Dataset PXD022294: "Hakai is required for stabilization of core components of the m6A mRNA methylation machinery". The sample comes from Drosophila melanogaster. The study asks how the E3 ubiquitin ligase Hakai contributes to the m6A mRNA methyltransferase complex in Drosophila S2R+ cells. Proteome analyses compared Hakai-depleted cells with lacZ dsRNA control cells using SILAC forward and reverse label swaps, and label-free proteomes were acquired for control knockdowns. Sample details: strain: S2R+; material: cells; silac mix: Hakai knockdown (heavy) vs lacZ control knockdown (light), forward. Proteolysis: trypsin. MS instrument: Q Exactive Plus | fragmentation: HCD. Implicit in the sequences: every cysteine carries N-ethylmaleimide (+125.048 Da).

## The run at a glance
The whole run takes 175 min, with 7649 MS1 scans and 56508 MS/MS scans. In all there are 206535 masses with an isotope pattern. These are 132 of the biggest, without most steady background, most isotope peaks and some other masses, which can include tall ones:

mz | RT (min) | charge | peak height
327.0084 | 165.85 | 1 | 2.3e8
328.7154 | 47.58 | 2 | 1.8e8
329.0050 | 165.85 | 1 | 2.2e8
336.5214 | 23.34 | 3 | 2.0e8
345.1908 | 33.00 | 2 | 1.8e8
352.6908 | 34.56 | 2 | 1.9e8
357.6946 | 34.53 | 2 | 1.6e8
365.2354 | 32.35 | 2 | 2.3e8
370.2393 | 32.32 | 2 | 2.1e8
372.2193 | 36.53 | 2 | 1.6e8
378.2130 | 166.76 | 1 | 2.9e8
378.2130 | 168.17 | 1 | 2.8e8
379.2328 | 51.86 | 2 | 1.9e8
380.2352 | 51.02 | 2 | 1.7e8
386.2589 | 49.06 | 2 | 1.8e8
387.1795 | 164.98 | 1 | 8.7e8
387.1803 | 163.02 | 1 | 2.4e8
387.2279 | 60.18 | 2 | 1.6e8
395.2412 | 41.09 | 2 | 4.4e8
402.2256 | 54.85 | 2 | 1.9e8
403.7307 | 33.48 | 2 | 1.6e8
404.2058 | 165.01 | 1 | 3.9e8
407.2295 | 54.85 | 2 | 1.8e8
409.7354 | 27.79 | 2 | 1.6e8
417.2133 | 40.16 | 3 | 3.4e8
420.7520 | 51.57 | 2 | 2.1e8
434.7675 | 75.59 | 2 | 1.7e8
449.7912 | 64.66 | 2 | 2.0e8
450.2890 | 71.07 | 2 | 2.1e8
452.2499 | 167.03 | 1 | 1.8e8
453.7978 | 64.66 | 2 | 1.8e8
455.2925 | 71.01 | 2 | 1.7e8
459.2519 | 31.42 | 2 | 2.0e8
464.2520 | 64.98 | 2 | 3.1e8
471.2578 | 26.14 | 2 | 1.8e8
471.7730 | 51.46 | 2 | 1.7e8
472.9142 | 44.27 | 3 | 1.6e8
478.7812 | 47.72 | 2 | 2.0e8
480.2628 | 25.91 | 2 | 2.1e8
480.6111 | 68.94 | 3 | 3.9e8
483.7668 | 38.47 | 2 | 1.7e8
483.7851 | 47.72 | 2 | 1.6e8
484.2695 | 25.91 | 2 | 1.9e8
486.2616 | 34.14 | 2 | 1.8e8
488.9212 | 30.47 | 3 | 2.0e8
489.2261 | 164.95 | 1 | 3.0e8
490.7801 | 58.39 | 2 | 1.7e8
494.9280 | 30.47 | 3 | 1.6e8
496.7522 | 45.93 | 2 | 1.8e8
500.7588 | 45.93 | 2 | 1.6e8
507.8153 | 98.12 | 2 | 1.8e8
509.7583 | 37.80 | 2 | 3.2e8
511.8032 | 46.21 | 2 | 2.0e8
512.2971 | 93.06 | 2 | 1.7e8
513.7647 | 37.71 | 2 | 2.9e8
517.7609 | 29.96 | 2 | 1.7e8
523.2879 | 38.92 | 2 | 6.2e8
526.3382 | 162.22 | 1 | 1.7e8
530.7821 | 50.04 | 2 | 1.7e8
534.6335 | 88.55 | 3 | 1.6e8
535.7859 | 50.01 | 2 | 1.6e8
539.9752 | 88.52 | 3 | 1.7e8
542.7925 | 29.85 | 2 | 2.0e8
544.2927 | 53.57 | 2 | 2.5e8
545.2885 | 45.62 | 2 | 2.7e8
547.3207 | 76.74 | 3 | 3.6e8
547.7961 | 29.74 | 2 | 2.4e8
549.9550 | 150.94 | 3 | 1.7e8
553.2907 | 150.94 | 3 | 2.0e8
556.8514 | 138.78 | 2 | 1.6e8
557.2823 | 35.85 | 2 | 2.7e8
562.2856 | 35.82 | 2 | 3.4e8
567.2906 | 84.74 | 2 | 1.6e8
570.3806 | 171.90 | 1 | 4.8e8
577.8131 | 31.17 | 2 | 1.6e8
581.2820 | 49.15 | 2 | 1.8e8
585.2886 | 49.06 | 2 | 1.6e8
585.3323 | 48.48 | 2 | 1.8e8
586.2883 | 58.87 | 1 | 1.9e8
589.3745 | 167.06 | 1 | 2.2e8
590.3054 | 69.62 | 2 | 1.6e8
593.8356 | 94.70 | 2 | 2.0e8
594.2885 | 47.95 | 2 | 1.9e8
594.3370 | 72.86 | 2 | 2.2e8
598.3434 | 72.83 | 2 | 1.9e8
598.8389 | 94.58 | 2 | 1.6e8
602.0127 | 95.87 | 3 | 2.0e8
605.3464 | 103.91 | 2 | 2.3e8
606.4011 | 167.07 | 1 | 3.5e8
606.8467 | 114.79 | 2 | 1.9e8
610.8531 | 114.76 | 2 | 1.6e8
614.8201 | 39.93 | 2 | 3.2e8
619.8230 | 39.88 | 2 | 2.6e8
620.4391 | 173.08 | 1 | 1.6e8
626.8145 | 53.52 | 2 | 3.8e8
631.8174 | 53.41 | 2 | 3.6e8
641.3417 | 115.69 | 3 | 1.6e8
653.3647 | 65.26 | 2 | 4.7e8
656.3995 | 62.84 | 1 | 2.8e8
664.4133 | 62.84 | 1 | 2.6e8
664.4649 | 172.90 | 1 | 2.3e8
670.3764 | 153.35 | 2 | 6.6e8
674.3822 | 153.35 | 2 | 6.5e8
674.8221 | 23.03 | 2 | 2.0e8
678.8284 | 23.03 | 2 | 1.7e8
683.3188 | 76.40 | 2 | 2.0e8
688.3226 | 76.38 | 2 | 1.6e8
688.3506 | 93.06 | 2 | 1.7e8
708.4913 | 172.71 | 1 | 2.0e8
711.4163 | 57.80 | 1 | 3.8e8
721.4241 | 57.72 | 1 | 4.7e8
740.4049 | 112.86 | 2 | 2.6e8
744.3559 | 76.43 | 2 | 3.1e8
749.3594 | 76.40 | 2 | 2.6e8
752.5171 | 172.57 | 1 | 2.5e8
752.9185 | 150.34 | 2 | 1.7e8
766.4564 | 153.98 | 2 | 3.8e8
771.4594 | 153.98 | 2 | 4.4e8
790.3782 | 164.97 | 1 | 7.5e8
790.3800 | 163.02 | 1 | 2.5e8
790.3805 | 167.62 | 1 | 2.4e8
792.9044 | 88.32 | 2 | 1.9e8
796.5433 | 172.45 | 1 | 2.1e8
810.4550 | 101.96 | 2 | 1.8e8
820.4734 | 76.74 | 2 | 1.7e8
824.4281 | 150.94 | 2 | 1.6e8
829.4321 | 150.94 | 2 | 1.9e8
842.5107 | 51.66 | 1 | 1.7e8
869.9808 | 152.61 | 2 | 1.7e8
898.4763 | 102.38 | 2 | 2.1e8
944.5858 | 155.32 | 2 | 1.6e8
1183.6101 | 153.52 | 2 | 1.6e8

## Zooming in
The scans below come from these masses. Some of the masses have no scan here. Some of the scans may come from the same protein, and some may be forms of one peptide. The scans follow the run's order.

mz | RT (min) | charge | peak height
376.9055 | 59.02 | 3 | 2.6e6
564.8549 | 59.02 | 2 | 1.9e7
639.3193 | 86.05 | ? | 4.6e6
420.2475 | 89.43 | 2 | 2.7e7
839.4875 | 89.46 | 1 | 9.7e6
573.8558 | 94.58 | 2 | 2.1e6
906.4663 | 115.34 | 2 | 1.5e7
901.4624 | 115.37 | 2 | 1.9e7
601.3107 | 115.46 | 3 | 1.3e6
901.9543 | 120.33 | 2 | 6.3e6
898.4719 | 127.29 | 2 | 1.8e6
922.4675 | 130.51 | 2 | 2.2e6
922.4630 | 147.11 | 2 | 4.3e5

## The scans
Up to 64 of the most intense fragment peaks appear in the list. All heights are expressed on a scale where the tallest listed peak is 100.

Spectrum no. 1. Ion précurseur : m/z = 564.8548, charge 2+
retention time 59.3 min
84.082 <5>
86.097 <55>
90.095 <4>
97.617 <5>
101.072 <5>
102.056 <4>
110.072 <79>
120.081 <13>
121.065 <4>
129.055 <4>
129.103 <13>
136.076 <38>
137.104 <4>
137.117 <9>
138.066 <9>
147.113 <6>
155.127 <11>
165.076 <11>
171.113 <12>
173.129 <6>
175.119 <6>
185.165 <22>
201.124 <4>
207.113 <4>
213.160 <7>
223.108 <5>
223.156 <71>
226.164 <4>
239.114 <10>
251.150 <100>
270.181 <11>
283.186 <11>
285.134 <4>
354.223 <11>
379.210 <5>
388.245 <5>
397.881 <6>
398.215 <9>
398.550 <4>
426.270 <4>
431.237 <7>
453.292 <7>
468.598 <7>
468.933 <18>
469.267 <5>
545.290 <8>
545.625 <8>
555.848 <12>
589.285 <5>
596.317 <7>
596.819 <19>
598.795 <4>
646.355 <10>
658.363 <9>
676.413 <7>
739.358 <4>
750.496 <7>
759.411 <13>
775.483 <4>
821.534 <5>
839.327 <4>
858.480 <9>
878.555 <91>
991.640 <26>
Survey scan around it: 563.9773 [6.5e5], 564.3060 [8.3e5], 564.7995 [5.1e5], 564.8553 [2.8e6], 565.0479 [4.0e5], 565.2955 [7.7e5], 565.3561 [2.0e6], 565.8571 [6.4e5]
Shortlist:
* HLGAALIVAGAK(+8) (confidence 99%)
Peak assignments:
ion	m/z
imm(L/I)	86.097
imm(H)	110.072
y1-H2O	137.117
y1	155.127
int LG	171.113
int IV-CO	185.165
int IV	213.160
a2	223.156
y2	226.164
b2	251.150
y3	283.186
y4	354.223
b4	379.210
b8^2	388.245
y5	453.292
prec-H2O^2	555.848
b7	676.413
y8	750.496
b8	775.483
y9	821.534
y10	878.555
y11	991.640

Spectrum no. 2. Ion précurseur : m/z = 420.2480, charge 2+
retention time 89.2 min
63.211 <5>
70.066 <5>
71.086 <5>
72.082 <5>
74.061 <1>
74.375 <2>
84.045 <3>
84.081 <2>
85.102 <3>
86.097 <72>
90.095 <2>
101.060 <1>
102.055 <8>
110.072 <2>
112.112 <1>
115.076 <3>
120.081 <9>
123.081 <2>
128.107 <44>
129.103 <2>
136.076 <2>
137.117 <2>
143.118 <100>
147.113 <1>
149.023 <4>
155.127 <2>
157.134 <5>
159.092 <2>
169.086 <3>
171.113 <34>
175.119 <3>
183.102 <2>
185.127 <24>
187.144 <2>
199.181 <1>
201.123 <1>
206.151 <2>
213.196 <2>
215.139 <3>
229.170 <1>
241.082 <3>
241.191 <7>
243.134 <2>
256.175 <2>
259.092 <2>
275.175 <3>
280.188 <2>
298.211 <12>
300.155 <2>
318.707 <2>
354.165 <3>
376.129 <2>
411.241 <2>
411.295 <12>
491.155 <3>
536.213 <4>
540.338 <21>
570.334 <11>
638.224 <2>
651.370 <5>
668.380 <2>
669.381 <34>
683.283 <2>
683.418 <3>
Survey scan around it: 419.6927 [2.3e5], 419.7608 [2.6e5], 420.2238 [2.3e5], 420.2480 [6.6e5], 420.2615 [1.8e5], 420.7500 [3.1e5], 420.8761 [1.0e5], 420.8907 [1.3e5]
Shortlist:
* GLEELLR(+10) (confidence 98%)
Peak assignments:
ion	m/z
imm(E-H2O)	84.045
imm(L/I)	86.097
imm(E)	102.055
a2	143.118
b2	171.113
y1	185.127
int LE-CO	215.139
int EE-H2O	241.082
int LE	243.134
int EE	259.092
y2	298.211
b3	300.155
prec-H2O^2	411.241
y3	411.295
y4	540.338
y5-H2O	651.370
y5	669.381

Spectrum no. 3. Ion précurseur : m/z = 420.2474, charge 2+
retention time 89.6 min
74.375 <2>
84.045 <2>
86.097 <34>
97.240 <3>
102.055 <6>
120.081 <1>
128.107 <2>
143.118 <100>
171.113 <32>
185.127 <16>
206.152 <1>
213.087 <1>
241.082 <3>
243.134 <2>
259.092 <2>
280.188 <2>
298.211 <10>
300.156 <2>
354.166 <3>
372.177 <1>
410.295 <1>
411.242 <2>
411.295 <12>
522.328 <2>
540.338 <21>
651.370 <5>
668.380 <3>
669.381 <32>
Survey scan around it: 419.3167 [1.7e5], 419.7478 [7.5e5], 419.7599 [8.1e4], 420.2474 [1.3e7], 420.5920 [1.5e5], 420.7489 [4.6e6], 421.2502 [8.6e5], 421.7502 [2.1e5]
Same precursor as scan 2 and at about the same time. The peaks in common include scan 2's b2, b3, y1, y2, y3, y4 and y5.
Shortlist:
* GLEELLR(+10) (confidence 99%)
Peak assignments:
ion	m/z
imm(E-H2O)	84.045
imm(L/I)	86.097
imm(E)	102.055
a2	143.118
b2	171.113
y1	185.127
int EE-H2O	241.082
int LE	243.134
int EE	259.092
y2	298.211
b3	300.156
int LEE-H2O	354.166
int LEE	372.177
prec-H2O^2	411.242
y3	411.295
y4-H2O	522.328
y4	540.338
y5-H2O	651.370
y5	669.381

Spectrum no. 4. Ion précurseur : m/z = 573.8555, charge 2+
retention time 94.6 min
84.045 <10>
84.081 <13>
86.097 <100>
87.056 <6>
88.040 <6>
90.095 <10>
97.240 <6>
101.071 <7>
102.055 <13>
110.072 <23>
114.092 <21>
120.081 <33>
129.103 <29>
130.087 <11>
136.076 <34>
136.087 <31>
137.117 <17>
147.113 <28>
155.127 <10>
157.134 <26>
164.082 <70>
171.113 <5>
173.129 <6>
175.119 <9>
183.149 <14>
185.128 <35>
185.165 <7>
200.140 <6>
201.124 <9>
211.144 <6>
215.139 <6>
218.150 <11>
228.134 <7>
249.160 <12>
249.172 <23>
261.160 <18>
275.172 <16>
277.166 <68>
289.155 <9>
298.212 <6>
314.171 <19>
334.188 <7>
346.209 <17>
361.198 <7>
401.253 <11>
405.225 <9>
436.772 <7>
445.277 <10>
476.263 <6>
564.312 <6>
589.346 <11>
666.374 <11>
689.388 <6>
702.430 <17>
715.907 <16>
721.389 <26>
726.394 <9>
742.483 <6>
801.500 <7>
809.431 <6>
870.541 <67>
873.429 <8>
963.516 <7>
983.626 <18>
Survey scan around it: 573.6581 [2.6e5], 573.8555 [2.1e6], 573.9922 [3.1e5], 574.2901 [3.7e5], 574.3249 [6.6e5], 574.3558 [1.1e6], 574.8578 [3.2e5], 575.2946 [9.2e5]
Shortlist:
* (+26)-HLGAALIVAGAK (confidence 85%)
Peak assignments:
ion	m/z
imm(K-NH3)	84.081
imm(L/I)	86.097
imm(H)	110.072
y1-H2O	129.103
y1-NH3	130.087
a1	136.087
y1	147.113
int AL-CO	157.134
b1	164.082
int LG	171.113
int AL	185.128
y2-H2O	200.140
y2-NH3	201.124
y2	218.150
int VAG	228.134
a2	249.172
y3	275.172
b2	277.166
int ALI	298.212
b3	334.188
y4	346.209
b8^2	401.253
b4	405.225
b9^2	436.772
y5	445.277
b5	476.263
b6	589.346
b7	702.430
y8	742.483
b8	801.500
y10	870.541
y11	983.626

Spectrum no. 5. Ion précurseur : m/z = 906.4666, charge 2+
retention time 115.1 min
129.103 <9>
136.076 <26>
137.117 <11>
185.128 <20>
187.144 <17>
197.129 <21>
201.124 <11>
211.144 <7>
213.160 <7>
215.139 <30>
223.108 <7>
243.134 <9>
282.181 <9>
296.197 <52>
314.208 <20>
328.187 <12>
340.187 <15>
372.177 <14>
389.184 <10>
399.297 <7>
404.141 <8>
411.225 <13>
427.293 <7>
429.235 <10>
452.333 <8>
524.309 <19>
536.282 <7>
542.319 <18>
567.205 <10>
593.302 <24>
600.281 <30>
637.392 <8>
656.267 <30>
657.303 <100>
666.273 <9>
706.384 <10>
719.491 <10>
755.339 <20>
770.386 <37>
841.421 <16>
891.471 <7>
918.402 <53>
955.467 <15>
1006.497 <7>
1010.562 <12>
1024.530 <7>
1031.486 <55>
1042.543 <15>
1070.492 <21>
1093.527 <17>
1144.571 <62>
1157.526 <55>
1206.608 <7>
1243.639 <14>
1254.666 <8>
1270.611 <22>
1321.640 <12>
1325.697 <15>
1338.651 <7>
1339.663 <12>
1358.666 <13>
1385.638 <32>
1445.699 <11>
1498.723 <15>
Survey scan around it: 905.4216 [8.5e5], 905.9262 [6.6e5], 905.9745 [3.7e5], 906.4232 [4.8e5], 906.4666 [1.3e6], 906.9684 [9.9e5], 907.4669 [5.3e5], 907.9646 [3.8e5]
Shortlist:
* LTVLDLSDNALGPNGM(ox)R(+10) (confidence 99%)
Peak assignments:
ion	m/z
y1	185.128
a2	187.144
b2-H2O	197.129
int TV	201.124
int VL	213.160
b2	215.139
b3-H2O	296.197
b3	314.208
int VLD	328.187
y3	389.184
a4	399.297
b4	427.293
int TVLD	429.235
b5-H2O	524.309
y5-CH4SO	536.282
b5	542.319
y6-CH4SO	593.302
y5	600.281
b6-H2O	637.392
y6	657.303
y7-CH4SO	706.384
y7	770.386
y8	841.421
y9-CH4SO	891.471
y9	955.467
y10-CH4SO	1006.497
b10-H2O	1024.530
b10	1042.543
y10	1070.492
y11-CH4SO	1093.527
y11	1157.526
y12-CH4SO	1206.608
y12	1270.611
y13-CH4SO	1321.640
y13	1385.638
y14	1498.723

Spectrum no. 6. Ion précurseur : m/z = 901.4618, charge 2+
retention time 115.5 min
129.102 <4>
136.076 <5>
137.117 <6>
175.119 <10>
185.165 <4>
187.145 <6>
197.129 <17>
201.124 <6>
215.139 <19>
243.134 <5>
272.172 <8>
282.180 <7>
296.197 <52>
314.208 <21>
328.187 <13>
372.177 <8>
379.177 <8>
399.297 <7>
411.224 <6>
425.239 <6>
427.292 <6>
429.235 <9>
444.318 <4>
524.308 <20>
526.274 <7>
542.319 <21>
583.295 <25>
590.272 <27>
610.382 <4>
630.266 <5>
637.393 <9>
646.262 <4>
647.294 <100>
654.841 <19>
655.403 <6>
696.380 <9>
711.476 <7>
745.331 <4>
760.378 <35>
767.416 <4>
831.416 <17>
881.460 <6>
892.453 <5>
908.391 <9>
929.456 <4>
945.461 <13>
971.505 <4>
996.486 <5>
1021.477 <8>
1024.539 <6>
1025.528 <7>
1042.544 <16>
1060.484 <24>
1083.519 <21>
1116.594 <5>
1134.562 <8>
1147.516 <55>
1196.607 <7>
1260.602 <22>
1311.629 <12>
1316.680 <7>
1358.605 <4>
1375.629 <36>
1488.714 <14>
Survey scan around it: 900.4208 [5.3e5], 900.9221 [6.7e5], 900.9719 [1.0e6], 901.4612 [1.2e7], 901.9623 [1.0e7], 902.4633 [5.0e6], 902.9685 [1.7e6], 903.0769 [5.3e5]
Against scan 5, the neutral mass is about 10.01 Da lighter. The peaks in common include that scan's b2, b3, b4, b5 and b10. Shifted by that mass: that scan's y1 to 175.119, y3 to 379.177, y5 to 590.272, y6 to 647.294, y7 to 760.378.
Shortlist:
* LTVLDLSDNALGPNGM(ox)R (confidence 99%)
Peak assignments:
ion	m/z
y1	175.119
a2	187.145
b2-H2O	197.129
int TV	201.124
b2	215.139
b3-H2O	296.197
b3	314.208
int VLD	328.187
y3	379.177
a4	399.297
b4	427.292
int TVLD	429.235
b5-H2O	524.308
y5-CH4SO	526.274
b5	542.319
y6-CH4SO	583.295
y5	590.272
y6-NH3	630.266
b6-H2O	637.393
y6	647.294
b6	655.403
y7-CH4SO	696.380
y7	760.378
y8-CH4SO	767.416
y8	831.416
y9-CH4SO	881.460
prec-H2O^2	892.453
y9	945.461
b9	971.505
y10-CH4SO	996.486
b10-H2O	1024.539
b10	1042.544
y10	1060.484
y11-CH4SO	1083.519
y11	1147.516
y12-CH4SO	1196.607
y12	1260.602
y13-CH4SO	1311.629
y13-NH3	1358.605
y13	1375.629
y14	1488.714
Apparently also in the isolation window: YSNSDVIIYVGCGER (2+), giving y5 646.262, y6 745.331, y7 908.391, y8 1021.477, y9 1134.562

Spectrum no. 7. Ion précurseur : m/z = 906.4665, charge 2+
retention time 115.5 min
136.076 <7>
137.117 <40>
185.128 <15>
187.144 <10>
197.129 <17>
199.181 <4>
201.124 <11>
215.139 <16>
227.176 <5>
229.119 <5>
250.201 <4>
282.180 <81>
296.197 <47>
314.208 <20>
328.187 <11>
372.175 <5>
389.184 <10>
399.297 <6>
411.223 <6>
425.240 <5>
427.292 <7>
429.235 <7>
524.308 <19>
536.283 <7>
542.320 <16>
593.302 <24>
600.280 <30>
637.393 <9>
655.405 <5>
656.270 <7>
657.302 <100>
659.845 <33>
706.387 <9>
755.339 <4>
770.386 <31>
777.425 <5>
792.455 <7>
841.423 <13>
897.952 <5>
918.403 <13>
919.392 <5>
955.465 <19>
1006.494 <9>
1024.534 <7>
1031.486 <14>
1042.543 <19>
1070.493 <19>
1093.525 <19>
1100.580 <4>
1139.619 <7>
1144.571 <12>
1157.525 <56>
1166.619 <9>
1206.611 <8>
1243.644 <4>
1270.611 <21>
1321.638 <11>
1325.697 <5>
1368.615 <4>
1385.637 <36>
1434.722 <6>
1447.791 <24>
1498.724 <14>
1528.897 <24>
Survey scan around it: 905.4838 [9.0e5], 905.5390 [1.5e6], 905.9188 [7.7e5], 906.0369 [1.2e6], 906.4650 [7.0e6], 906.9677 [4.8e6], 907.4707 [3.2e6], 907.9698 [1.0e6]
The same precursor as scan 5 and at about the same time. Shared peaks include that scan's y7, y8, y9, y10, y11, y12, y13 and y14.
Shortlist:
* LTVLDLSDNALGPNGM(ox)R(+10) (confidence 99%)
Peak assignments:
ion	m/z
y1	185.128
a2	187.144
b2-H2O	197.129
int TV	201.124
b2	215.139
int LD	229.119
b3-H2O	296.197
b3	314.208
int VLD	328.187
y3	389.184
a4	399.297
b4	427.292
int TVLD	429.235
b5-H2O	524.308
y5-CH4SO	536.283
b5	542.320
y6-CH4SO	593.302
y5	600.280
b6-H2O	637.393
b6	655.405
y6	657.302
y7-CH4SO	706.387
y7	770.386
y8-CH4SO	777.425
y8	841.423
prec-NH3^2	897.952
y9	955.465
y10-CH4SO	1006.494
b10-H2O	1024.534
b10	1042.543
y10	1070.493
y11-CH4SO	1093.525
y11	1157.525
y12-CH4SO	1206.611
y12	1270.611
y13-CH4SO	1321.638
y13-NH3	1368.615
y13	1385.637
y14-CH4SO	1434.722
y14	1498.724

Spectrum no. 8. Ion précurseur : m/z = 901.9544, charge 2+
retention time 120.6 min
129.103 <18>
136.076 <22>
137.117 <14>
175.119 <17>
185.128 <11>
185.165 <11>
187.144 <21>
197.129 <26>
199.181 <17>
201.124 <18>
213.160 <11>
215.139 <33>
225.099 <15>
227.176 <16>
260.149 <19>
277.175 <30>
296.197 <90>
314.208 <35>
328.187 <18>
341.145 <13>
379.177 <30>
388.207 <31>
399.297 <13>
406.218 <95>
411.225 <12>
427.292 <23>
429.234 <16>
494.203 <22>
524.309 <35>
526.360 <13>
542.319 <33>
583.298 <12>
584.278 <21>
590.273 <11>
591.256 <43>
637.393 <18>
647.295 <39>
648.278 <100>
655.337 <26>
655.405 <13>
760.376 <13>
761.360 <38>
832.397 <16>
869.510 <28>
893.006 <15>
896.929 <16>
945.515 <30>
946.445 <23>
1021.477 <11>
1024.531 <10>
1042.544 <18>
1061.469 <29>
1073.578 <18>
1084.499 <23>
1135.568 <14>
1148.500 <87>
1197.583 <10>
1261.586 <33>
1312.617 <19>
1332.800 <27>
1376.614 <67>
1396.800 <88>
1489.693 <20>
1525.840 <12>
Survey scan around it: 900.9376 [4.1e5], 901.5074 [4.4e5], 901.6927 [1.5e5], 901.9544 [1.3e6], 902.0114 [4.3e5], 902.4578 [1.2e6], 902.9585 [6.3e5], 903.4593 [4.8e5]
Relative to scan 6, this peptide measures about 0.99 Da heavier. Recurring here: scan 6's b2, b3, b4, b5, b6, b10, y1 and y3. Moved by the same mass: scan 6's y5 to 591.256, y6 to 648.278, y7 to 761.360, y8 to 832.397, y9 to 946.445.
Shortlist:
* LTVLDLSDNALGPN(deam)GM(ox)R (confidence 98%)
Peak assignments:
ion	m/z
y1	175.119
int AL	185.128
int VL-CO	185.165
a2	187.144
b2-H2O	197.129
int TV	201.124
int VL	213.160
b2	215.139
b3-H2O	296.197
b3	314.208
int VLD	328.187
y3	379.177
a4	399.297
b4	427.292
int TVLD	429.234
y4	494.203
b5-H2O	524.309
b5	542.319
y6-CH4SO	584.278
y5	591.256
b6-H2O	637.393
y6	648.278
b6	655.405
y7	761.360
y8	832.397
y9	946.445
b10-H2O	1024.531
b10	1042.544
y10	1061.469
y11-CH4SO	1084.499
y11	1148.500
y12-CH4SO	1197.583
y12	1261.586
y13-CH4SO	1312.617
y13	1376.614
y14	1489.693

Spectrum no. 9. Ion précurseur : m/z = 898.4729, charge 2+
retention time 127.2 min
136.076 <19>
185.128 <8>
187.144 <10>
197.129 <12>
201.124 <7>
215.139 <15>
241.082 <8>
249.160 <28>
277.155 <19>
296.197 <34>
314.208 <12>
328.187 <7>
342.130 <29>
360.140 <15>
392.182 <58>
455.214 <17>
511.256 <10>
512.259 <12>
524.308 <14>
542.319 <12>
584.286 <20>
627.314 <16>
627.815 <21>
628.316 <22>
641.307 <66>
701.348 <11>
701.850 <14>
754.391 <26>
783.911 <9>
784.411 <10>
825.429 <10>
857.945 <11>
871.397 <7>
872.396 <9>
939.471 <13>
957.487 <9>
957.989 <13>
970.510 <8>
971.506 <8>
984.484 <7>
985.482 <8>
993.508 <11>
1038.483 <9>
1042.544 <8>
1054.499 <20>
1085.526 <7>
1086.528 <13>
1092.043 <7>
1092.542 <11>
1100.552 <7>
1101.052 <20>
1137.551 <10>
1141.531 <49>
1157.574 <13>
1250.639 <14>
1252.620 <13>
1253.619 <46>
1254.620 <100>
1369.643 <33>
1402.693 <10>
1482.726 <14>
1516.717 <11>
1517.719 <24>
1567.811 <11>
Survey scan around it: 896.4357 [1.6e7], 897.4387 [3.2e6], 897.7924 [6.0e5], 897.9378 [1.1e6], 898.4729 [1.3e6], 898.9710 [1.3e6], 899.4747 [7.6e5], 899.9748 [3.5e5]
Relative to scan 7, this peptide measures about 15.99 Da lighter. Shared peaks include scan 7's b2, b3, b5, b10 and y1. Moved by the same mass: that scan's y5 to 584.286, y6 to 641.307, y7 to 754.391, y8 to 825.429, y9 to 939.471.
Shortlist:
* LTVLDLSDNALGPNGMR(+10) (confidence 99%)
Peak assignments:
ion	m/z
y1	185.128
a2	187.144
b2-H2O	197.129
int TV	201.124
b2	215.139
b3-H2O	296.197
b3	314.208
int VLD	328.187
b5-H2O	524.308
b5	542.319
y5	584.286
y12^2	627.815
y12^2 13C	628.316
y6	641.307
y7	754.391
y8	825.429
y9	939.471
b9	971.506
b10	1042.544
y10	1054.499
y11	1141.531
y12	1254.620
y13	1369.643
y14	1482.726

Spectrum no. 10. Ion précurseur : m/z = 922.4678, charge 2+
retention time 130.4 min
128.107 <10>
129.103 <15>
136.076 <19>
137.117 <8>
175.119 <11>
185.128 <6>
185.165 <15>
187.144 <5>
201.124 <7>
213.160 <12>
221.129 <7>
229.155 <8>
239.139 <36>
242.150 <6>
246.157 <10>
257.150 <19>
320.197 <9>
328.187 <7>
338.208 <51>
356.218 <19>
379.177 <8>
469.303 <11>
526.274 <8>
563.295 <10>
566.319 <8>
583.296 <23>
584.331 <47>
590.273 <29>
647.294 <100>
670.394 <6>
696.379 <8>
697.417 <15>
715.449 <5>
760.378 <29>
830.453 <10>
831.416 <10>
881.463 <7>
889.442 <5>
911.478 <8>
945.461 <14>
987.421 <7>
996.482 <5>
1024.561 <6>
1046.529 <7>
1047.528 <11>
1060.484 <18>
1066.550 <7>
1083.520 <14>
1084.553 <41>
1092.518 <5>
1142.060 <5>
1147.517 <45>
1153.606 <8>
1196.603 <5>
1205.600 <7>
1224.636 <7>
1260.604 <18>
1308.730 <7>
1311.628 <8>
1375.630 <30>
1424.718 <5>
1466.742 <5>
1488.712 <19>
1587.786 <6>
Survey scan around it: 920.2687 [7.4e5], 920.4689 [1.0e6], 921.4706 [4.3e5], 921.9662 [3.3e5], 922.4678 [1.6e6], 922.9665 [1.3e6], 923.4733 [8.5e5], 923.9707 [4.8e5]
Compared with scan 6, this peptide measures about 42.01 Da heavier. Shared peaks include that scan's y7, y8, y9, y10, y11, y12, y13 and y14. Shifted by that mass: scan 6's b2 to 257.150, b3 to 356.218, b4 to 469.303, b5 to 584.331, b6 to 697.417.
Shortlist:
* (ac)-LTVLDLSDNALGPNGM(ox)R (confidence 80%)
Peak assignments:
ion	m/z
a1	128.107
y1	175.119
int AL	185.128
int VL-CO	185.165
int TV	201.124
int VL	213.160
a2	229.155
b2-H2O	239.139
int ALG	242.150
b2	257.150
int VLD	328.187
b3-H2O	338.208
b3	356.218
y3	379.177
b4	469.303
y5-CH4SO	526.274
b5-H2O	566.319
y6-CH4SO	583.296
b5	584.331
y5	590.273
y6	647.294
y7-CH4SO	696.379
b6	697.417
y7	760.378
y8	831.416
b8-H2O	881.463
y9	945.461
b9-NH3	996.482
y10	1060.484
b10-H2O	1066.550
y11-CH4SO	1083.520
b10	1084.553
y11	1147.517
y12-CH4SO	1196.603
y12	1260.604
y13-CH4SO	1311.628
y13	1375.630
y14-CH4SO	1424.718
y14	1488.712
y15	1587.786

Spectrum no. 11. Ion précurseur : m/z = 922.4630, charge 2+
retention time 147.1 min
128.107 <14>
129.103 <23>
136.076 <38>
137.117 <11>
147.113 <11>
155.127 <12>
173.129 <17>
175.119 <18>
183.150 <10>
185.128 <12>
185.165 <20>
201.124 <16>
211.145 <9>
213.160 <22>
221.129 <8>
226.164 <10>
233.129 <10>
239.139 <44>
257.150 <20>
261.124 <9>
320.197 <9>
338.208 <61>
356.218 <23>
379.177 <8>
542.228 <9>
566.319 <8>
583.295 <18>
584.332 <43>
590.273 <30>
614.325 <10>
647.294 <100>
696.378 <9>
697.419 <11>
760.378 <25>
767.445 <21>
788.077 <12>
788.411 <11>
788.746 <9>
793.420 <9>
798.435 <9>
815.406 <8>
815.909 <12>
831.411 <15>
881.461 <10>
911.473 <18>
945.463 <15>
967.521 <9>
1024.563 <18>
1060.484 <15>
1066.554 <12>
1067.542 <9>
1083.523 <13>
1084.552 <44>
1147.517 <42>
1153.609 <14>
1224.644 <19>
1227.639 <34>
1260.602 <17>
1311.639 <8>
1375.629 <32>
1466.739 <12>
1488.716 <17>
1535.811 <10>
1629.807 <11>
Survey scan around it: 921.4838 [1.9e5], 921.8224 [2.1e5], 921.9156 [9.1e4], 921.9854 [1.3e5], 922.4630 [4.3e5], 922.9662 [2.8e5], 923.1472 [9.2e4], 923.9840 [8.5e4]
Relative to scan 6, the neutral mass is about 42.00 Da heavier. The peaks in common include that scan's y7, y8, y9, y10, y11, y12, y13 and y14. Moved by the same mass: scan 6's b3 to 356.218, b5 to 584.332, b6 to 697.419, b10 to 1084.552.
Shortlist:
* (ac)-LTVLDLSDNALGPNGM(ox)R (confidence 75%)
Peak assignments:
ion	m/z
a1	128.107
int TV-CO	173.129
y1	175.119
int AL	185.128
int VL-CO	185.165
int TV	201.124
int VL	213.160
b2-H2O	239.139
b2	257.150
b3-H2O	338.208
b3	356.218
y3	379.177
b5-H2O	566.319
y6-CH4SO	583.295
b5	584.332
y5	590.273
y6	647.294
y7-CH4SO	696.378
b6	697.419
y7	760.378
y8	831.411
b8-H2O	881.461
y9	945.463
y10	1060.484
b10-H2O	1066.554
y11-CH4SO	1083.523
b10	1084.552
y11	1147.517
y12	1260.602
y13-CH4SO	1311.639
y13	1375.629
y14	1488.716

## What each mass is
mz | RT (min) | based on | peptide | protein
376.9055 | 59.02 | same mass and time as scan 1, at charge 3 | HLGAALIVAGAK(+8) | RanGAP
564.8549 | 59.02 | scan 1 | HLGAALIVAGAK(+8) | RanGAP
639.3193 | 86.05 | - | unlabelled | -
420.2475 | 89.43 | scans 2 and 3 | GLEELLR(+10) | RanGAP
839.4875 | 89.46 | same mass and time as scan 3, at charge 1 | GLEELLR(+10) | RanGAP
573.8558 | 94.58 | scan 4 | (+26)-HLGAALIVAGAK | RanGAP
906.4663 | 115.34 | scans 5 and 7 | LTVLDLSDNALGPNGM(ox)R(+10) | RanGAP
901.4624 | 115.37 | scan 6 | LTVLDLSDNALGPNGM(ox)R | RanGAP
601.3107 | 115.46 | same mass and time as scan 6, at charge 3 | LTVLDLSDNALGPNGM(ox)R | RanGAP
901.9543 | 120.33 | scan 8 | LTVLDLSDNALGPN(deam)GM(ox)R | RanGAP
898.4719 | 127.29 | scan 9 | LTVLDLSDNALGPNGMR(+10) | RanGAP
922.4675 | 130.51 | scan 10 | (ac)-LTVLDLSDNALGPNGM(ox)R (uncertain) | RanGAP, if the peptide is right
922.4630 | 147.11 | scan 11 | (ac)-LTVLDLSDNALGPNGM(ox)R (uncertain) | RanGAP, if the peptide is right

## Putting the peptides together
- Scans 1, 2, 3, 4, 5, 6, 7, 8 and 9: 3 peptides of Ran GTPase-activating protein (RanGAP, Q9VIW3). These scans cover residues 98-133 of its 596 residues. Scans 10 and 11 may belong here too.